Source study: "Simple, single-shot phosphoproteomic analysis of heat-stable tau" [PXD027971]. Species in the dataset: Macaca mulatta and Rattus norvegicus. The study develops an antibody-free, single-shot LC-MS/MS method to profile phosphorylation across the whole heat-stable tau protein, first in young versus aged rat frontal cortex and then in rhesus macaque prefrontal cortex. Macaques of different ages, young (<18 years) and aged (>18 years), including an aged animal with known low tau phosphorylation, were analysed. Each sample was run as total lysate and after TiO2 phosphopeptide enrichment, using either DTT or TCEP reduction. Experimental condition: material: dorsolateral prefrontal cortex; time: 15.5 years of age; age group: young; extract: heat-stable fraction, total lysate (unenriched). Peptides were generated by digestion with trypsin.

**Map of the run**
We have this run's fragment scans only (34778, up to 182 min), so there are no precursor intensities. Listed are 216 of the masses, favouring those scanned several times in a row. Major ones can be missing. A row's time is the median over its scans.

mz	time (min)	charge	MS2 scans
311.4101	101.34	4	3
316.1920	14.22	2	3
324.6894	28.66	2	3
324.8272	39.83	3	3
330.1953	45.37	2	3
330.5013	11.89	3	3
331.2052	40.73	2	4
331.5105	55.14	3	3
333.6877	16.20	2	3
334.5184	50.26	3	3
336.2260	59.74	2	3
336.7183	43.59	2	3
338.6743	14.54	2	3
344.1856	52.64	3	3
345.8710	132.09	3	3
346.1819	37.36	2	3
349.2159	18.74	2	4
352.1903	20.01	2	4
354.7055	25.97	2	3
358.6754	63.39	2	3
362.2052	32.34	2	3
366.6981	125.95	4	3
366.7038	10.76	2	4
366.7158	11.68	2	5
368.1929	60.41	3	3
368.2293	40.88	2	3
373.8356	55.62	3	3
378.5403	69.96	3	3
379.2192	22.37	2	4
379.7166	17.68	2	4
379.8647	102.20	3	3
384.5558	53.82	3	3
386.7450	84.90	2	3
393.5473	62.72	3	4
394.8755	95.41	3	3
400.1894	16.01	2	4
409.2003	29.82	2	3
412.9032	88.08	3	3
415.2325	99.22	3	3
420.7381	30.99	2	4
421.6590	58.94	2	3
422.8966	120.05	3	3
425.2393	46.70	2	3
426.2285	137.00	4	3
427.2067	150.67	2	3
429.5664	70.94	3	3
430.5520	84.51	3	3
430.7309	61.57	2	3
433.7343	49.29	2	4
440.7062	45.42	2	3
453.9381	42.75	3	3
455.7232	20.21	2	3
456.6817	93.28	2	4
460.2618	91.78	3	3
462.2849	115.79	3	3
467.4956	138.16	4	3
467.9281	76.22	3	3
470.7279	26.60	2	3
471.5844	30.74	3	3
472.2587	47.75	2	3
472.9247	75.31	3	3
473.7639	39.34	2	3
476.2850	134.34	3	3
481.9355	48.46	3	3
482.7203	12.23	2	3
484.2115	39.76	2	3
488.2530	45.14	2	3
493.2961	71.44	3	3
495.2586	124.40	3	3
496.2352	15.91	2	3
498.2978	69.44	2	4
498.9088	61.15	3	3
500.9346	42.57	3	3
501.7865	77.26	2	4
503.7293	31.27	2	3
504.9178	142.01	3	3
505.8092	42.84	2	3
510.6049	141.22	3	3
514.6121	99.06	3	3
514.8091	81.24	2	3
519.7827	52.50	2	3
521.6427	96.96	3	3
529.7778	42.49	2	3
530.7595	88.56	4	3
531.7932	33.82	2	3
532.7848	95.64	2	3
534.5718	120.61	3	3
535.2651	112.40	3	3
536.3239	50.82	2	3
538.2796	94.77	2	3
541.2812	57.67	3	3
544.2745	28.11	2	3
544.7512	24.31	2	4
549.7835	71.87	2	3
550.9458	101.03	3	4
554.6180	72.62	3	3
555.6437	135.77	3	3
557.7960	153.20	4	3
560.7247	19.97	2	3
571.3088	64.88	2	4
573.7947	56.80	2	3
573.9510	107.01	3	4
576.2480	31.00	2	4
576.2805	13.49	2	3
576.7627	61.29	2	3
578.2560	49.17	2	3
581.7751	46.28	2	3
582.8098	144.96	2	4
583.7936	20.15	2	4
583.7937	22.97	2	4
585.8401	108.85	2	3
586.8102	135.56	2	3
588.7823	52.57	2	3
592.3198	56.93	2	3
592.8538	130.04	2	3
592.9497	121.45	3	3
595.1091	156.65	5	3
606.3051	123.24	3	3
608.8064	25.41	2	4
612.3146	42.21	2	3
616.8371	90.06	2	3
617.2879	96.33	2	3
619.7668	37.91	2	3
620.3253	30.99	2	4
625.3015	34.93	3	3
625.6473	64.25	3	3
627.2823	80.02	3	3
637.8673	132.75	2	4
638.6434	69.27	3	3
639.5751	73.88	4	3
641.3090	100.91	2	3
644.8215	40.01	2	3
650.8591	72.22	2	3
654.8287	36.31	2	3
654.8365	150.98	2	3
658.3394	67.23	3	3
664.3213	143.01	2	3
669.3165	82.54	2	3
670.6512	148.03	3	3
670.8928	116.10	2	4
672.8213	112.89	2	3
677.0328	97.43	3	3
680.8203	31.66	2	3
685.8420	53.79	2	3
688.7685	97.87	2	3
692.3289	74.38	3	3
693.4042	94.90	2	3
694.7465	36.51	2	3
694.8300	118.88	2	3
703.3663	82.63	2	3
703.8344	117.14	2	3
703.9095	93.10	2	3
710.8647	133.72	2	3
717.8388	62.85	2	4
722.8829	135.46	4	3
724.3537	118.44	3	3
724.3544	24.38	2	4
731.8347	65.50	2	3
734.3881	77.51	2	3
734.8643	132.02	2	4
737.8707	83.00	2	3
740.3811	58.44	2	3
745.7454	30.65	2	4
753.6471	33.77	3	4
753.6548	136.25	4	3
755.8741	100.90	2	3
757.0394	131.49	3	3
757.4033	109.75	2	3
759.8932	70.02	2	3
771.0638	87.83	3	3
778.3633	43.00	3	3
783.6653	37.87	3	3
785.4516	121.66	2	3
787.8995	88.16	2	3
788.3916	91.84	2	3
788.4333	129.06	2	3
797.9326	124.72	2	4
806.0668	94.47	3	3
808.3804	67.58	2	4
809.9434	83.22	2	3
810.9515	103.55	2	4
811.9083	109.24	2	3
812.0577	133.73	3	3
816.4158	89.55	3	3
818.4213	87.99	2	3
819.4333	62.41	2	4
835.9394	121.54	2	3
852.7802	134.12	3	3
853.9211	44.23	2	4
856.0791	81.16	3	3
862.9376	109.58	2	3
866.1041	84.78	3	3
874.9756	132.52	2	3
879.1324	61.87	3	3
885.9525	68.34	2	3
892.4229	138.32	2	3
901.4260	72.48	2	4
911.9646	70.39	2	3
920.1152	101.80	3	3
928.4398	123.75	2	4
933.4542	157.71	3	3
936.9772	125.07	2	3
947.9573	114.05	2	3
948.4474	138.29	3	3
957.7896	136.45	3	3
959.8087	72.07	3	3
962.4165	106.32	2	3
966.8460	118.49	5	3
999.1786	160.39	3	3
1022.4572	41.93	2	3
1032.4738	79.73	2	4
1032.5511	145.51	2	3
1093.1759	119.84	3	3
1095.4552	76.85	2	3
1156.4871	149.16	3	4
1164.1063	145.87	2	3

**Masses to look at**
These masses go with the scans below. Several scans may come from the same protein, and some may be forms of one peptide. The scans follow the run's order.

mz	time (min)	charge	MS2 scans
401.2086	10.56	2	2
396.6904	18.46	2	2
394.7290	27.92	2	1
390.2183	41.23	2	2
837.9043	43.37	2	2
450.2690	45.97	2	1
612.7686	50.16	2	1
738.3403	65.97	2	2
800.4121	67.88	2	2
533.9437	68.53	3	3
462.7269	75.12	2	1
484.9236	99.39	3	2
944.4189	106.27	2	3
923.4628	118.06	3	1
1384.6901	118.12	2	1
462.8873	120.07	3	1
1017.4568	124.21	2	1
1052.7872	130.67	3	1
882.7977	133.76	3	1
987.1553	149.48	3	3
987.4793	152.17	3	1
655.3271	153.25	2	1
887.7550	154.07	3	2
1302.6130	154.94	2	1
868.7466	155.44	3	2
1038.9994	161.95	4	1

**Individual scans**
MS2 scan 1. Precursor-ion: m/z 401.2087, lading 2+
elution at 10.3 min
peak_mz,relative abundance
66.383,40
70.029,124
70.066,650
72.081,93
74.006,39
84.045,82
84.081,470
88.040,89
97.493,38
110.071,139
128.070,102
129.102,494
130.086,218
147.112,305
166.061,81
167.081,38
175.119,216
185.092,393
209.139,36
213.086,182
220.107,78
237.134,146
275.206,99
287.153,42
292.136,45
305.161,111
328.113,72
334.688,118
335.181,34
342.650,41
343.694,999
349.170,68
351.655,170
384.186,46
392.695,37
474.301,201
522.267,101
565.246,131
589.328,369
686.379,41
First choice: DPDAQKK, probability 99%
Identified fragments:
343.69 y6^2
70.07 imm(P)
129.10 y1-18
84.08 imm(K-17)
185.09 a2
589.33 y5
147.11 y1
130.09 y1-17
474.30 y4
213.09 b2
334.69 y6-18^2
275.21 y2
88.04 a1
84.05 imm(Q-17)
328.11 b3
686.38 y6
392.70 prec-17^2
335.18 y6-17^2

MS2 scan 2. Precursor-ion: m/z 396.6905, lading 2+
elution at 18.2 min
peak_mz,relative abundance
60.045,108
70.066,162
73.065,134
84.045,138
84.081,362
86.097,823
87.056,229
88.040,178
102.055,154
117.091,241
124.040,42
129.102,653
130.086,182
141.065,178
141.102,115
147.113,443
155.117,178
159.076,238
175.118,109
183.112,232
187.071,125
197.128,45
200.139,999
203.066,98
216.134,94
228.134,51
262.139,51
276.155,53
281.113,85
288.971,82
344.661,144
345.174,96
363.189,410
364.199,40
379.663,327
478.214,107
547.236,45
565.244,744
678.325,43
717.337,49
First choice: NLSDSEK, probability 99%
Identified fragments:
200.14 a2
86.10 imm(L/I)
565.24 y5
129.10 y1-18
147.11 y1
363.19 y3
84.08 imm(K-17)
87.06 a1
130.09 y1-17
88.04 imm(D)
102.06 imm(E)
84.05 imm(E-18)
60.05 imm(S)
478.21 y4
203.07 SD internal
345.17 y3-18
276.16 y2
228.13 b2
547.24 y5-18
678.33 y6

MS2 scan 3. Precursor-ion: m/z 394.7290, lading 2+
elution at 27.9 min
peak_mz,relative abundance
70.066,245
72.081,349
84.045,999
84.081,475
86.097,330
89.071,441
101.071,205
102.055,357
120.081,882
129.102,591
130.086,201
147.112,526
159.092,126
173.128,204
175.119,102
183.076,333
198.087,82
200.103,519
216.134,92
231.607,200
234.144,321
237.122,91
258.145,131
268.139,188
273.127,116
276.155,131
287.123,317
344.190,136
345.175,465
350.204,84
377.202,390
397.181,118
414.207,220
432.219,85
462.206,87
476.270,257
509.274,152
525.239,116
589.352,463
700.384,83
First choice: AQIVTEK, probability 99%
Identified fragments:
84.05 imm(E-18)
129.10 y1-18
147.11 y1
200.10 b2
84.08 imm(K-17)
589.35 y5
377.20 y3
102.06 imm(E)
72.08 imm(V)
183.08 b2-17
86.10 imm(L/I)
476.27 y4
101.07 imm(Q)
130.09 y1-17
276.16 y2
258.15 y2-18
350.20 y6-18^2
700.38 y6-17

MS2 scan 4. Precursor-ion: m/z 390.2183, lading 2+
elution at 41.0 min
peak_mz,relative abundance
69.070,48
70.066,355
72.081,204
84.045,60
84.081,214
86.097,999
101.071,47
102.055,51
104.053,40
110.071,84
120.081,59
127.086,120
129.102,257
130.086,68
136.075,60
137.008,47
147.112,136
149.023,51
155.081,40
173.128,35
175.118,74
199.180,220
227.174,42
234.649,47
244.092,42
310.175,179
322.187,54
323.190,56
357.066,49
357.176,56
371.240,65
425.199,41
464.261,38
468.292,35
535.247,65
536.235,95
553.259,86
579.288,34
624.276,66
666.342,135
First choice: no reliable match

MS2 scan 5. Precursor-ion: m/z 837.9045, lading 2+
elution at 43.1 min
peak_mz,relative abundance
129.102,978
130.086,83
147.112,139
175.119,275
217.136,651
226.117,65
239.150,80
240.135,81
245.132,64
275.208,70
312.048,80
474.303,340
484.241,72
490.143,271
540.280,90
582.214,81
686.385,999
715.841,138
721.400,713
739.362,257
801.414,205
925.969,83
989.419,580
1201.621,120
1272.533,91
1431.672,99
Relative to scan 1, this peptide measures about 873.39 Da heavier. The peaks in common include that scan's y1, y2, y4 and y6.
First choice: MLGGEEEKDPDAQKK, probability 99%
Identified fragments:
686.39 y6
129.10 y1-18
217.14 a2
989.42 b9
474.30 y4
801.41 y7
147.11 y1
715.84 y13^2
1272.53 b12
540.28 PDAQK internal
130.09 y1-17
275.21 y2
245.13 b2

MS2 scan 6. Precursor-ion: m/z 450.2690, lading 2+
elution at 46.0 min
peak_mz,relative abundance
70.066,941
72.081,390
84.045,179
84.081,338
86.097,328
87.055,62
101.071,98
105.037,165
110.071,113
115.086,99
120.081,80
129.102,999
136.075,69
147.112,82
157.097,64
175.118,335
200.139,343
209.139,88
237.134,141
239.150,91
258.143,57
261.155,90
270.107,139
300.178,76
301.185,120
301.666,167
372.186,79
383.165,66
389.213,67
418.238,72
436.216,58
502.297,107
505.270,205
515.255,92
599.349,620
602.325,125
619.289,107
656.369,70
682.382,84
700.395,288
First choice: AKTPLVDR, probability 98%
Identified fragments:
70.07 imm(P)
599.35 y5
72.08 imm(V)
200.14 b2
84.08 imm(K-17)
175.12 y1
86.10 imm(L/I)
700.40 y6
301.19 b3
502.30 y4
682.38 y6-18
372.19 y3-17
300.18 y5^2
389.21 y3

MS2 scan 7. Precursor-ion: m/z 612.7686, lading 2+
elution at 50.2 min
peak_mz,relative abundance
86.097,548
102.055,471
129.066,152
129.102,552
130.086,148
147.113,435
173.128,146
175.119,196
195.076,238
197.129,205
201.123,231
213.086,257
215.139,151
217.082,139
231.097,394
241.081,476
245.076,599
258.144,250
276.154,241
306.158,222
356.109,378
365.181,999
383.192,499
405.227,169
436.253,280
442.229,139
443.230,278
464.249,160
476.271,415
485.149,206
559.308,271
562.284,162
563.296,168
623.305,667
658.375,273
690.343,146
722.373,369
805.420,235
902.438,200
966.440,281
First choice: EEDEVM(ox)SLEK, probability 99%
Identified fragments:
623.31 y5
245.08 ED internal
129.10 y1-18
86.10 imm(L/I)
241.08 b2-18
102.06 a1
147.11 y1
476.27 y4
231.10 a2
356.11 b3-18
722.37 y6
966.44 y8
658.38 y6-64
559.31 y5-64
258.14 y2-18
276.15 y2
201.12 SL internal
485.15 b4-18
902.44 y8-64
130.09 y1-17
173.13 SL-28 internal
217.08 ED-28 internal

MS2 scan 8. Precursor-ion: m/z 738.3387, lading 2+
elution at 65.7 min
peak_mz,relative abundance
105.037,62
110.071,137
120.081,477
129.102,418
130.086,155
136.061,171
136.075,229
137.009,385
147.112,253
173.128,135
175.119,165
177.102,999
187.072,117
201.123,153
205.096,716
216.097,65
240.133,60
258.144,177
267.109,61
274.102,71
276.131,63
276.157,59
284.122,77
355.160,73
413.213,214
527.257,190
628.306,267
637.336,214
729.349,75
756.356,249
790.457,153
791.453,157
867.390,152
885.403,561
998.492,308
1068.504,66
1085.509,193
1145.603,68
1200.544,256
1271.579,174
First choice: GFADSLEQTNHEK, probability 99%
Identified fragments:
177.10 a2
205.10 b2
885.40 y7
120.08 imm(F)
129.10 y1-18
998.49 y8
628.31 y5
1200.54 b11
147.11 y1
756.36 y6
413.21 y3
1085.51 y9
527.26 y4
258.14 y2-18
1271.58 y11
130.09 y1-17
201.12 SL internal
867.39 y7-18
110.07 imm(H)
173.13 SL-28 internal
187.07 AD internal
729.35 prec-18^2
274.10 ADS internal
1068.50 y9-17
216.10 TN internal
276.13 b3
267.11 HE internal
276.16 y2

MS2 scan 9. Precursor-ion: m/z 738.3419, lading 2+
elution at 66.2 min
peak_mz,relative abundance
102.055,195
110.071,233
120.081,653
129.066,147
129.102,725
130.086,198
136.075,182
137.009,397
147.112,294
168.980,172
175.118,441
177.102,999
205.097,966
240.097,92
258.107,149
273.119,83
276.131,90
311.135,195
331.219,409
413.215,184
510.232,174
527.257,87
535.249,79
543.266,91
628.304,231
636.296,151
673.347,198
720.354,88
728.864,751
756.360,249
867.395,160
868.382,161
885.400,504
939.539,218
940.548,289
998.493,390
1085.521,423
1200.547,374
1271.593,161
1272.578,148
Same precursor as scan 8. Shared peaks include scan 8's y3, y4, y5, y6, y7, y8, y9 and y11.
First choice: GFADSLEQTNHEK, probability 99%
Identified fragments:
177.10 a2
205.10 b2
129.10 y1-18
120.08 imm(F)
885.40 y7
1085.52 y9
998.49 y8
1200.55 b11
147.11 y1
756.36 y6
110.07 imm(H)
628.30 y5
130.09 y1-17
102.06 imm(E)
413.22 y3
510.23 y4-17
868.38 y7-17
1271.59 y11
867.40 y7-18
636.30 y11^2
258.11 EQ internal
240.10 EQ-18 internal
543.27 y9^2
276.13 b3
527.26 y4

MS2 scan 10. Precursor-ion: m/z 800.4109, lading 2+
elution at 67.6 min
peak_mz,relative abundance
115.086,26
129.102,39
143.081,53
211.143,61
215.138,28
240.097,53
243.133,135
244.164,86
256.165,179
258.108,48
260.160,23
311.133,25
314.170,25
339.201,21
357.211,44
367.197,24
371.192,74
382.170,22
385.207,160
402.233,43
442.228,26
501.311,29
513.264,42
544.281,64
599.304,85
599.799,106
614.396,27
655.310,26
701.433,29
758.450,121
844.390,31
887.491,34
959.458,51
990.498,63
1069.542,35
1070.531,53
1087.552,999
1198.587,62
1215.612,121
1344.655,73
First choice: AALEQPCEGSLTRPK, probability 99%
Identified fragments:
1087.55 y10
256.17 b3
385.21 b4
243.13 LE internal
758.45 y7
1215.61 y11
599.80 y11-17^2
244.16 y2
599.30 y11-18^2
371.19 LEQ internal
1344.66 y12
544.28 y10^2
990.50 y9
1198.59 y11-17
240.10 EQ-18 internal
1070.53 y10-17
143.08 b2
258.11 EQ internal
357.21 a4
513.26 b5
129.10 y1-18
1069.54 y10-18
887.49 y8
701.43 y6
501.31 y4
215.14 LT internal
614.40 y5
115.09 a2
442.23 ALEQ internal
314.17 ALE internal
367.20 b4-18

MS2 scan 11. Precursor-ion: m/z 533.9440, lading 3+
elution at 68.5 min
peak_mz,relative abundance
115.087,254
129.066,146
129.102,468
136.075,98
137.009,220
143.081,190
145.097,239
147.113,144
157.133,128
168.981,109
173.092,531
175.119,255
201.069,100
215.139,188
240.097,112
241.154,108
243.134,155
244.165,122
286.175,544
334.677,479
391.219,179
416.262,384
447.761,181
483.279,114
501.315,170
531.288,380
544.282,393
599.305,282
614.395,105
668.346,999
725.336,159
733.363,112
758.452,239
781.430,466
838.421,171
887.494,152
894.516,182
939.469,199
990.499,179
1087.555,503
The same neutral mass as scan 10, in a different charge state. Recurring here: scan 10's y2, y4, y5, y7, y8, y9, y10 and y10^2.
First choice: AALEQPCEGSLTRPK, probability 99%
Identified fragments:
1087.56 y10
129.10 y1-18
544.28 y10^2
599.31 y11-18^2
115.09 a2
758.45 y7
143.08 b2
990.50 y9
501.32 y4
887.49 y8
147.11 y1
244.17 y2
614.40 y5

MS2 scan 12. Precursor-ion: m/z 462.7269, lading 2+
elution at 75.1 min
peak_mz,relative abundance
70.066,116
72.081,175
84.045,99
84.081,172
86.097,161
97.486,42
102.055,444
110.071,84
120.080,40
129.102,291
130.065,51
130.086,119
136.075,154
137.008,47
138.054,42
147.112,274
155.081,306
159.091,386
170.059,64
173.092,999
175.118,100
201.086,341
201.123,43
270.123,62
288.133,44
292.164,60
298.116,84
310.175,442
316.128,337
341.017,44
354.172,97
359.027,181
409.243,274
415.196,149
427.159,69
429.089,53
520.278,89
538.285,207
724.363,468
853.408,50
First choice: AEWEVYK, probability 99%
Identified fragments:
173.09 a2
724.36 y5
102.06 imm(E)
310.18 y2
159.09 imm(W)
201.09 b2
316.13 EW internal
129.10 y1-18
409.24 y3
147.11 y1
538.29 y4
72.08 imm(V)
84.08 imm(K-17)
136.08 imm(Y)
415.20 WEV internal
130.09 y1-17
84.05 imm(E-18)
354.17 y5-17^2
520.28 y4-18
298.12 EW-18 internal
292.16 y2-18
853.41 y6
288.13 EW-28 internal

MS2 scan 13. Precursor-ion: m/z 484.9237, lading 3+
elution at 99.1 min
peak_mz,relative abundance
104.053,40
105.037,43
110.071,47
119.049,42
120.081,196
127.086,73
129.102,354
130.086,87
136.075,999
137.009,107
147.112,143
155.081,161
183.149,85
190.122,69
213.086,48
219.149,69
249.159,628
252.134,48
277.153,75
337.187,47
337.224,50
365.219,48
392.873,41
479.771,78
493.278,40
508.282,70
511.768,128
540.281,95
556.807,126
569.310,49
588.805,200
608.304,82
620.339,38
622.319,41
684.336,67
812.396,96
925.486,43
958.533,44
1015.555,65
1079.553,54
First choice: YLPGPLQDM(ox)FKK, probability 99%
Identified fragments:
136.08 imm(Y)
249.16 a2
129.10 y1-18
588.81 y10^2
120.08 imm(F)
155.08 PG internal
147.11 y1
511.77 y8^2
556.81 y10-64^2
812.40 y6
540.28 y9^2
130.09 y1-17
608.30 PGPLQD internal
479.77 y8-64^2
277.15 b2
127.09 PG-28 internal
508.28 y9-64^2
684.34 y5
1015.56 y9-64
1079.55 y9
569.31 y4
365.22 LPGP internal
252.13 PGP internal
958.53 y8-64
925.49 y7
392.87 y10^3
104.05 imm(M)
493.28 PGPLQ internal
620.34 y5-64

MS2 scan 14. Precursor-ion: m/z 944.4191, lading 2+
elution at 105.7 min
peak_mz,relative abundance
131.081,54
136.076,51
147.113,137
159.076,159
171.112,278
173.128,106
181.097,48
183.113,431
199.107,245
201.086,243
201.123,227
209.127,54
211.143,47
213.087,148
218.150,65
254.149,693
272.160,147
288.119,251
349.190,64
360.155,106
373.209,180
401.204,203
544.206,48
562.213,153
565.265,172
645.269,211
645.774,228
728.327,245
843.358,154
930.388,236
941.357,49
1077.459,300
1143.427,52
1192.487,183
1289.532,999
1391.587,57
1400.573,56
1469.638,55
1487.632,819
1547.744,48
First choice: LSAEPTPDFSDYSEMAK, probability 99%
Identified fragments:
1289.53 y11
1487.63 y13
254.15 b3-18
183.11 b2-18
1077.46 y9
171.11 PT-28 internal
288.12 SAE internal
199.11 PT internal
728.33 y6
201.09 AE internal
930.39 y8
645.77 y11^2 13C
201.12 b2
645.27 y11^2
401.20 b4
1192.49 y10
373.21 a4
565.27 y5
159.08 SA internal
843.36 y7
562.21 PDFSD internal
213.09 PD internal
272.16 b3
147.11 y1
173.13 a2
360.16 PDF internal
218.15 y2
349.19 y3
1469.64 y13-18
131.08 SA-28 internal
136.08 imm(Y)
181.10 PT-18 internal

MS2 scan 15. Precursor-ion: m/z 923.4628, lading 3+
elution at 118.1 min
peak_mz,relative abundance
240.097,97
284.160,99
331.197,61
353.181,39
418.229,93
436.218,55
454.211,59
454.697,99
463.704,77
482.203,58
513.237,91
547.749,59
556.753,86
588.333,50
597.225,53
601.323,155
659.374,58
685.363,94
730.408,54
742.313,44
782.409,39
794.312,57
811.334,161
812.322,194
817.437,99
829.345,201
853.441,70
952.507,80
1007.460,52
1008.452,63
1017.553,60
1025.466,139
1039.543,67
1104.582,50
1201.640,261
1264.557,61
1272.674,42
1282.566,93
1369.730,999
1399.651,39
First choice: QPSWDQSPVSSTVPAPSSLSAAAVSPSK, probability 99%
Identified fragments:
1369.73 y15
1201.64 y13
829.35 b7
812.32 b7-17
811.33 b7-18
601.32 y13^2
1025.47 b9
817.44 y9
284.16 SPV internal
685.36 y15^2
418.23 y4
1282.57 b12-18
331.20 y3
1017.55 y11
482.20 b4-17
659.37 y7
730.41 y8
597.23 b5-17
1007.46 b9-18
1104.58 y12
588.33 y6
742.31 b6
1272.67 y14
1399.65 b13
353.18 PAPS internal

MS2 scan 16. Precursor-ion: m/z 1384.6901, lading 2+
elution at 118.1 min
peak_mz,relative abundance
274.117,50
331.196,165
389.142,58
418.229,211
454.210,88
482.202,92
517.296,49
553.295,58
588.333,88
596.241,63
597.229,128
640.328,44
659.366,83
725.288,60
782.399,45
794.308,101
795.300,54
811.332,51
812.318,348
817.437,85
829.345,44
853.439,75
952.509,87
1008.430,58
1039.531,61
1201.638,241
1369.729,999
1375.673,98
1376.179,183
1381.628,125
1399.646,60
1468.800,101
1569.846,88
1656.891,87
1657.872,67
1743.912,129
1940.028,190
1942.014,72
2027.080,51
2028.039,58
The same neutral mass as scan 15, in a different charge state and at about the same time. Shared peaks include scan 15's b13, y3, y4, y6, y7, y9, y13 and y15.
First choice: QPSWDQSPVSSTVPAPSSLSAAAVSPSK, probability 99%
Identified fragments:
1369.73 y15
812.32 b7-17
1201.64 y13
418.23 y4
1940.03 y21
1376.18 prec-17^2
331.20 y3
1743.91 y19
597.23 b5-17
1381.63 b13-18
1468.80 y16
1375.67 prec-18^2
482.20 b4-17
588.33 y6
1569.85 y17
817.44 y9
659.37 y7
596.24 b5-18
1399.65 b13
725.29 b6-17
553.30 PAPSSL internal
1008.43 b9-17
389.14 SWD internal
811.33 b7-18
274.12 SW internal
517.30 y5
829.35 b7

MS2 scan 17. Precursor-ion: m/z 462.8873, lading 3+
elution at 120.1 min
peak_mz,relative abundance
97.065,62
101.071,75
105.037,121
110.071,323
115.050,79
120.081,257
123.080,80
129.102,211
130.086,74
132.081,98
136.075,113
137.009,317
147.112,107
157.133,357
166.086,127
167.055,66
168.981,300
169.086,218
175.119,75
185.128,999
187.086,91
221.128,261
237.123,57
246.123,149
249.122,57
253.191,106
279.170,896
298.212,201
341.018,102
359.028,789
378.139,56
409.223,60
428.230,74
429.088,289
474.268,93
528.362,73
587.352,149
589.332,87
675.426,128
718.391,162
First choice: SWEEHMIEIGR, probability 90%
Identified fragments:
110.07 imm(H)
718.39 y6
587.35 y5
246.12 a2
474.27 y4
175.12 y1
428.23 y7^2

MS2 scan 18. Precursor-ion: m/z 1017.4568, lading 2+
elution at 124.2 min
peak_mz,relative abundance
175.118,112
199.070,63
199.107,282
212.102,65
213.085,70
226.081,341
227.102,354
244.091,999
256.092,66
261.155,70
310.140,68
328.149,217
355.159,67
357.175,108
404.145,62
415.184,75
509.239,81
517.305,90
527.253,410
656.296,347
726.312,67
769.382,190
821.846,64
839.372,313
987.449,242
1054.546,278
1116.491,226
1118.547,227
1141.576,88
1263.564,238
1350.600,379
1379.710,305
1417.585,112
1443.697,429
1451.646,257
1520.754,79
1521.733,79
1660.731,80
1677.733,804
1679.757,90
First choice: ENLPETSFESMIEHENK, probability 99%
Identified fragments:
244.09 b2
1677.73 y14
527.25 y4
1350.60 y11
227.10 PE internal
656.30 y5
226.08 b2-18
839.37 y14^2
199.11 PE-28 internal
1451.65 y12
987.45 y8
1263.56 y10
1116.49 y9
328.15 PET internal
769.38 y6
357.18 b3
509.24 y4-18
261.16 y2
310.14 PET-18 internal

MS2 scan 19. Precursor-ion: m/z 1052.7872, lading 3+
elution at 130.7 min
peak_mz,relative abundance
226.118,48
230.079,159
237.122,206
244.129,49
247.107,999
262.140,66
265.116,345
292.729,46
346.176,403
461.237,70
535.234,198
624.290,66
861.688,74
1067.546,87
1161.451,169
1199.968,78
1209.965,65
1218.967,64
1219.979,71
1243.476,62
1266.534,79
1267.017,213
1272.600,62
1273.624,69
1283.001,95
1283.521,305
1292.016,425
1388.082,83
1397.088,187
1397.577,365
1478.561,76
First choice: unassigned

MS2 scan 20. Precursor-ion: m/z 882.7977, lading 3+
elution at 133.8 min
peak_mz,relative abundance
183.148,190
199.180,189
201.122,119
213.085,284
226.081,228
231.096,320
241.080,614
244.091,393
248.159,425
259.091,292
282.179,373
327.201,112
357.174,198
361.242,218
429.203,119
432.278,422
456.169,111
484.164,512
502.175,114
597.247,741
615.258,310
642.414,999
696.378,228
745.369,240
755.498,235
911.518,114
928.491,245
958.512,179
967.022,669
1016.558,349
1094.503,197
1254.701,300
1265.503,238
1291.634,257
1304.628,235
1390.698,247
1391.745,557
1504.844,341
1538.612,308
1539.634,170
First choice: EEENLVSNNILHNQQELPIALTK, probability 99%
Identified fragments:
642.41 y6
597.25 b5-18
967.02 y17^2
241.08 b2-18
1391.75 y12
484.16 b4-18
248.16 y2
432.28 y4
244.09 EN internal
282.18 PIA internal
1016.56 y18^2
1504.84 y13
231.10 a2
615.26 b5
1254.70 y11
259.09 b2
755.50 y7
226.08 EN-18 internal
696.38 y12^2
361.24 y3
357.17 ENL internal
958.51 y17-17^2
429.20 SNNI internal
502.18 b4
327.20 NLV internal

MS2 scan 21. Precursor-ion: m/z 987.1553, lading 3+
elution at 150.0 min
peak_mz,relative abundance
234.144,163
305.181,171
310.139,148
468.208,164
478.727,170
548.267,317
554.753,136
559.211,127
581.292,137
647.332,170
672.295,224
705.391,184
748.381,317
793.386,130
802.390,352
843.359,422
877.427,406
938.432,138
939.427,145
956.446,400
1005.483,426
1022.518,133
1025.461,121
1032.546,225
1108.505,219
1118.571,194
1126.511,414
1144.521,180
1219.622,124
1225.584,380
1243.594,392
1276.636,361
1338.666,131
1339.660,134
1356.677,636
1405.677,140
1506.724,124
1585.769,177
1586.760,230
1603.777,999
First choice: EHEYLGNLSTVLPTEGTLQETVNEASK, probability 99%
Identified fragments:
1603.78 y15
1356.68 b12
1005.48 y9
843.36 b7
1126.51 b10-18
877.43 y8
956.45 b8
1243.59 b11
1225.58 b11-18
1276.64 y12
802.39 y15^2
548.27 y5
748.38 y7
1586.76 y15-17
672.30 b5
1118.57 y10
1144.52 b10
1585.77 y15-18
305.18 y3
478.73 b8^2
647.33 y6
234.14 y2
939.43 b8-17
1405.68 y13
938.43 b8-18
1339.66 b12-17
1338.67 b12-18
793.39 y15-18^2
559.21 b4
1219.62 y11
1506.72 y14
1025.46 b9-18

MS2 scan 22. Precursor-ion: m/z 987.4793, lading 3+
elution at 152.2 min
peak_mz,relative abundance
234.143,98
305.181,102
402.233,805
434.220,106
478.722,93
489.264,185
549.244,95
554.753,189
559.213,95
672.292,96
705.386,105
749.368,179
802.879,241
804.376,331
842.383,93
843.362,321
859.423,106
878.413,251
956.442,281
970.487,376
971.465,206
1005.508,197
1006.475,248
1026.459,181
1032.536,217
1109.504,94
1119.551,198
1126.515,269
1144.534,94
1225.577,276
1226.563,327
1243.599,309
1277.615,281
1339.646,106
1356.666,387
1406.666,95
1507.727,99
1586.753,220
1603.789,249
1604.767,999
Relative to scan 21, the neutral mass is about 0.97 Da heavier. The peaks in common include that scan's b7, b8, b8^2, b10, b11, b12, y2 and y3. Moved by the same mass: that scan's y5 to 549.24, y7 to 749.37, y8 to 878.41, y9 to 1006.48, y10 to 1119.55.
First choice: EHEYLGNLSTVLPTEGTLQETVN(deam)EASK, probability 98%
Identified fragments:
1604.77 y15
1356.67 b12
1226.56 b11-17
843.36 b7
1243.60 b11
956.44 b8
1277.62 y12
1225.58 b11-18
1126.52 b10-18
878.41 y8
1006.48 y9
802.88 y15^2
1586.75 y15-18
1119.55 y10
1026.46 b9-17
749.37 y7
859.42 y16^2
1339.65 b12-17
434.22 y4
305.18 y3
1507.73 y14
234.14 y2
672.29 b5
559.21 b4
549.24 y5
1406.67 y13
1144.53 b10
478.72 b8^2

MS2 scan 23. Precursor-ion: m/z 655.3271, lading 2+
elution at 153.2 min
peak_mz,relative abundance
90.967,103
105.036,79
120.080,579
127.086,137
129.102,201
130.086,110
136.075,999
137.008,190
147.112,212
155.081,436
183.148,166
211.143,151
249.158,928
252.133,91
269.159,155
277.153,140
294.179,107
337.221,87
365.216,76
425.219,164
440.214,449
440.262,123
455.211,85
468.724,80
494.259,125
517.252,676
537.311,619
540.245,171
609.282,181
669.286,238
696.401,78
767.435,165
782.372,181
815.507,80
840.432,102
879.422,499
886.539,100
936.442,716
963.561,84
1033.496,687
Compared with scan 13, the neutral mass is about 143.11 Da lighter. Shared peaks include that scan's b2 and y1. Shifted by that mass, divided by the ion's charge: that scan's y6 to 669.29 (y5 here), y7 to 782.37 (y6 here), y8^2 to 440.21 (y7^2 here), y9 to 936.44 (y8 here), y9^2 to 468.72 (y8^2 here).
First choice: YLPGPLQ(deam)DMFK, probability 99%
Identified fragments:
136.08 imm(Y)
249.16 a2
936.44 y8
1033.50 y9
517.25 y9^2
120.08 imm(F)
879.42 y7
440.21 y7^2
155.08 PG internal
669.29 y5
147.11 y1
129.10 y1-18
782.37 y6
609.28 PGPLQ(deam)D internal
540.25 y4
183.15 LP-28 internal
425.22 y3
211.14 LP internal
277.15 b2
127.09 PG-28 internal
494.26 PGPLQ(deam) internal
130.09 y1-17
294.18 y2
252.13 PGP internal
455.21 PLQ(deam)D internal
468.72 y8^2
365.22 LPGP internal

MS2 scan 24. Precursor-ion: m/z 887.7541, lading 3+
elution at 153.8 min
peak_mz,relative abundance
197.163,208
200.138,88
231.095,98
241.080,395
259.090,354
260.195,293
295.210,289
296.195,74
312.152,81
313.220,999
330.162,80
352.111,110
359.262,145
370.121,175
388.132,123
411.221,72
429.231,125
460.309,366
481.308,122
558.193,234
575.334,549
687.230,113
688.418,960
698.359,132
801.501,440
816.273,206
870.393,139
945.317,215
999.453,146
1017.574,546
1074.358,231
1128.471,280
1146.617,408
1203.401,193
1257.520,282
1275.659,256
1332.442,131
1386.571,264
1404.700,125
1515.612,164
First choice: KAIPAGC(cam)GDEEEEEEESILDTVLK, probability 99%
Identified fragments:
313.22 b3
688.42 y6
575.33 y5
1017.57 y9
801.50 y7
1146.62 y10
241.08 EE-18 internal
460.31 y4
259.09 EE internal
260.20 y2
295.21 b3-18
1257.52 b12
1386.57 b13
1275.66 y11
558.19 PAGC(cam)GD internal
370.12 EEE-18 internal
1515.61 b14
999.45 b10
359.26 y3
698.36 b7
1404.70 y12
429.23 SILD internal
388.13 EEE internal
481.31 b5
231.10 EE-28 internal
200.14 b2
312.15 ESI-18 internal
330.16 ESI internal
296.20 b3-17

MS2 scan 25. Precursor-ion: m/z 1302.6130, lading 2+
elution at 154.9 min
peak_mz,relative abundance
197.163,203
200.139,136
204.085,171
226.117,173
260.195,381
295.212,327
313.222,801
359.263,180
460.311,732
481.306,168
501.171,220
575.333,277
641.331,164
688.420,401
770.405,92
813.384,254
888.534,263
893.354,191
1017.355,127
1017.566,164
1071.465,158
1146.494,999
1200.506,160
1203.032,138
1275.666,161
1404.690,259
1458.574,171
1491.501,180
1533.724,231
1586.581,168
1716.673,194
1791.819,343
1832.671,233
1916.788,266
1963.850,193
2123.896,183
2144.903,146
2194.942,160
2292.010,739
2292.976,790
Against scan 24, the neutral mass is about 57.03 Da lighter. Shared peaks include scan 24's y2, y3, y4, y5, y6, y9, y11 and y12. Moved by the same mass: scan 24's b7 to 641.33, b12 to 1200.51, b14 to 1458.57.
First choice: KAIPAGCGDEEEEEEESILDTVLK, probability 99%
Identified fragments:
1146.49 y21^2
313.22 b3
2292.01 y21
460.31 y4
688.42 y6
260.20 y2
1791.82 y15
295.21 b3-18
575.33 y5
1916.79 b18
888.53 y8
1404.69 y12
813.38 b9
1533.72 y13
501.17 PAGCGD internal
1716.67 b16
1963.85 y17
893.35 b17-18^2
2123.90 y19
359.26 y3
226.12 PAG internal
1458.57 b14
481.31 b5
1017.57 y9
641.33 b7
1275.67 y11
2194.94 y20
1200.51 b12
1071.47 b11
2144.90 b20
1203.03 y22^2
200.14 b2

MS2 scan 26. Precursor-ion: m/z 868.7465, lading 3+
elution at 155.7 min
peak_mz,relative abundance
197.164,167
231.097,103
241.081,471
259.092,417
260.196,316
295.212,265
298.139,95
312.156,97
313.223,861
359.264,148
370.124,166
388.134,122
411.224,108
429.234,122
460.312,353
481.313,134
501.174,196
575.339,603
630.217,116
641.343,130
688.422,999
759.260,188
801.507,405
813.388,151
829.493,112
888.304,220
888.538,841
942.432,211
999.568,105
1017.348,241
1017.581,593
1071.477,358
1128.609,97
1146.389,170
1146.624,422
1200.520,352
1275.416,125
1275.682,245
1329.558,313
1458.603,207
Same neutral mass as scan 25, at another charge. Shared peaks include that scan's b14, y2, y3, y4, y5, y6, y8 and y9.
First choice: KAIPAGCGDEEEEEEESILDTVLK, probability 99%
Identified fragments:
688.42 y6
313.22 b3
888.54 y8
575.34 y5
1017.58 y9
241.08 EE-18 internal
1146.62 y10
259.09 EE internal
801.51 y7
1071.48 b11
460.31 y4
1200.52 b12
260.20 y2
1329.56 b13
295.21 b3-18
942.43 b10
1458.60 b14
501.17 PAGCGD internal
370.12 EEE-18 internal
813.39 b9
359.26 y3
481.31 b5
641.34 b7
388.13 EEE internal
429.23 SILD internal
999.57 y9-18
231.10 EE-28 internal
1128.61 y10-18

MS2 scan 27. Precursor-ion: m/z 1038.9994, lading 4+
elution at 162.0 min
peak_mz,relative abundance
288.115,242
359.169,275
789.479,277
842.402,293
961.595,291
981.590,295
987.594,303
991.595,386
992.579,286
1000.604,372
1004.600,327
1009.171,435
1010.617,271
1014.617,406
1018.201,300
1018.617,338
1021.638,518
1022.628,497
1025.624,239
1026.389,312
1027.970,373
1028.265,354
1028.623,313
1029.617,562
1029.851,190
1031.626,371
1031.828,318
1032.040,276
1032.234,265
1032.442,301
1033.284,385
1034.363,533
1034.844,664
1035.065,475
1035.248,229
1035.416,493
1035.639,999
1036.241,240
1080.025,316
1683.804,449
First choice: SEAYITC(cam)APFNPAATESIATNIFPLLGDHTSENKTDEK, probability 60%; or none of these, probability 40%
Identified fragments:
1683.80 y15
1080.03 y19^2
842.40 y15^2
359.17 y6-17^2
288.12 b3

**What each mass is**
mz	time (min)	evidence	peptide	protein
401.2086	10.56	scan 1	DPDAQKK	Cplx2
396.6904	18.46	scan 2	NLSDSEK	TFAM
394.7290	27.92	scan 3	AQIVTEK	RTN4
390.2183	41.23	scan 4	unlabelled	-
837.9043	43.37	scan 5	MLGGEEEKDPDAQKK	Cplx2
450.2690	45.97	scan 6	AKTPLVDR	RTN4
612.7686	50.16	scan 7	EEDEVM(ox)SLEK	RTN4
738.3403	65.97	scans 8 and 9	GFADSLEQTNHEK	RTN4
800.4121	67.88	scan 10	AALEQPCEGSLTRPK	Cplx2
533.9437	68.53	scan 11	AALEQPCEGSLTRPK	Cplx2
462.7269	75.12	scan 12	AEWEVYK	TFAM
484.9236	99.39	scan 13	YLPGPLQDM(ox)FKK	Cplx2 (or a close relative)
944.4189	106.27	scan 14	LSAEPTPDFSDYSEMAK	RTN4
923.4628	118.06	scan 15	QPSWDQSPVSSTVPAPSSLSAAAVSPSK	a variant or close relative of RTN4
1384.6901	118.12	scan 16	QPSWDQSPVSSTVPAPSSLSAAAVSPSK	a variant or close relative of RTN4
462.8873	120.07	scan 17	SWEEHMIEIGR	TFAM
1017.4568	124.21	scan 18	ENLPETSFESMIEHENK	RTN4
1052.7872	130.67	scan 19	unlabelled	-
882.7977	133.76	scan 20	EEENLVSNNILHNQQELPIALTK	RTN4
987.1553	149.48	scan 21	EHEYLGNLSTVLPTEGTLQETVNEASK	RTN4
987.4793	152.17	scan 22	EHEYLGNLSTVLPTEGTLQETVN(deam)EASK	RTN4
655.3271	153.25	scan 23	YLPGPLQ(deam)DMFK	Cplx2 (or a close relative)
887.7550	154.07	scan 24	KAIPAGC(cam)GDEEEEEEESILDTVLK	Cplx2
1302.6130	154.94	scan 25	KAIPAGCGDEEEEEEESILDTVLK	Cplx2
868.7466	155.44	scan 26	KAIPAGCGDEEEEEEESILDTVLK	Cplx2
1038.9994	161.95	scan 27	SEAYITC(cam)APFNPAATESIATNIFPLLGDHTSENKTDEK (uncertain)	RTN4, if the peptide is right

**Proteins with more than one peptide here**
- Scans 1, 5, 10, 11, 13, 23, 24, 25 and 26: 6 peptides of Complexin-2 (Cplx2, P84087, Rattus norvegicus). These scans cover residues 19-33 and 84-134 of its 134 residues. 2 of the peptides could also come from a close relative.
- Scans 2, 12 and 17: 3 peptides of Transcription factor A, mitochondrial (TFAM, F7FXP0). These scans cover residues 105-111, 191-197 and 217-227 of its 248 residues.
- Scans 3, 6, 7, 8, 9, 14, 15, 16, 18, 20, 21 and 22: 9 peptides of Reticulon (RTN4, F6UZQ6) or of its close relatives. Scan 27 may belong here too.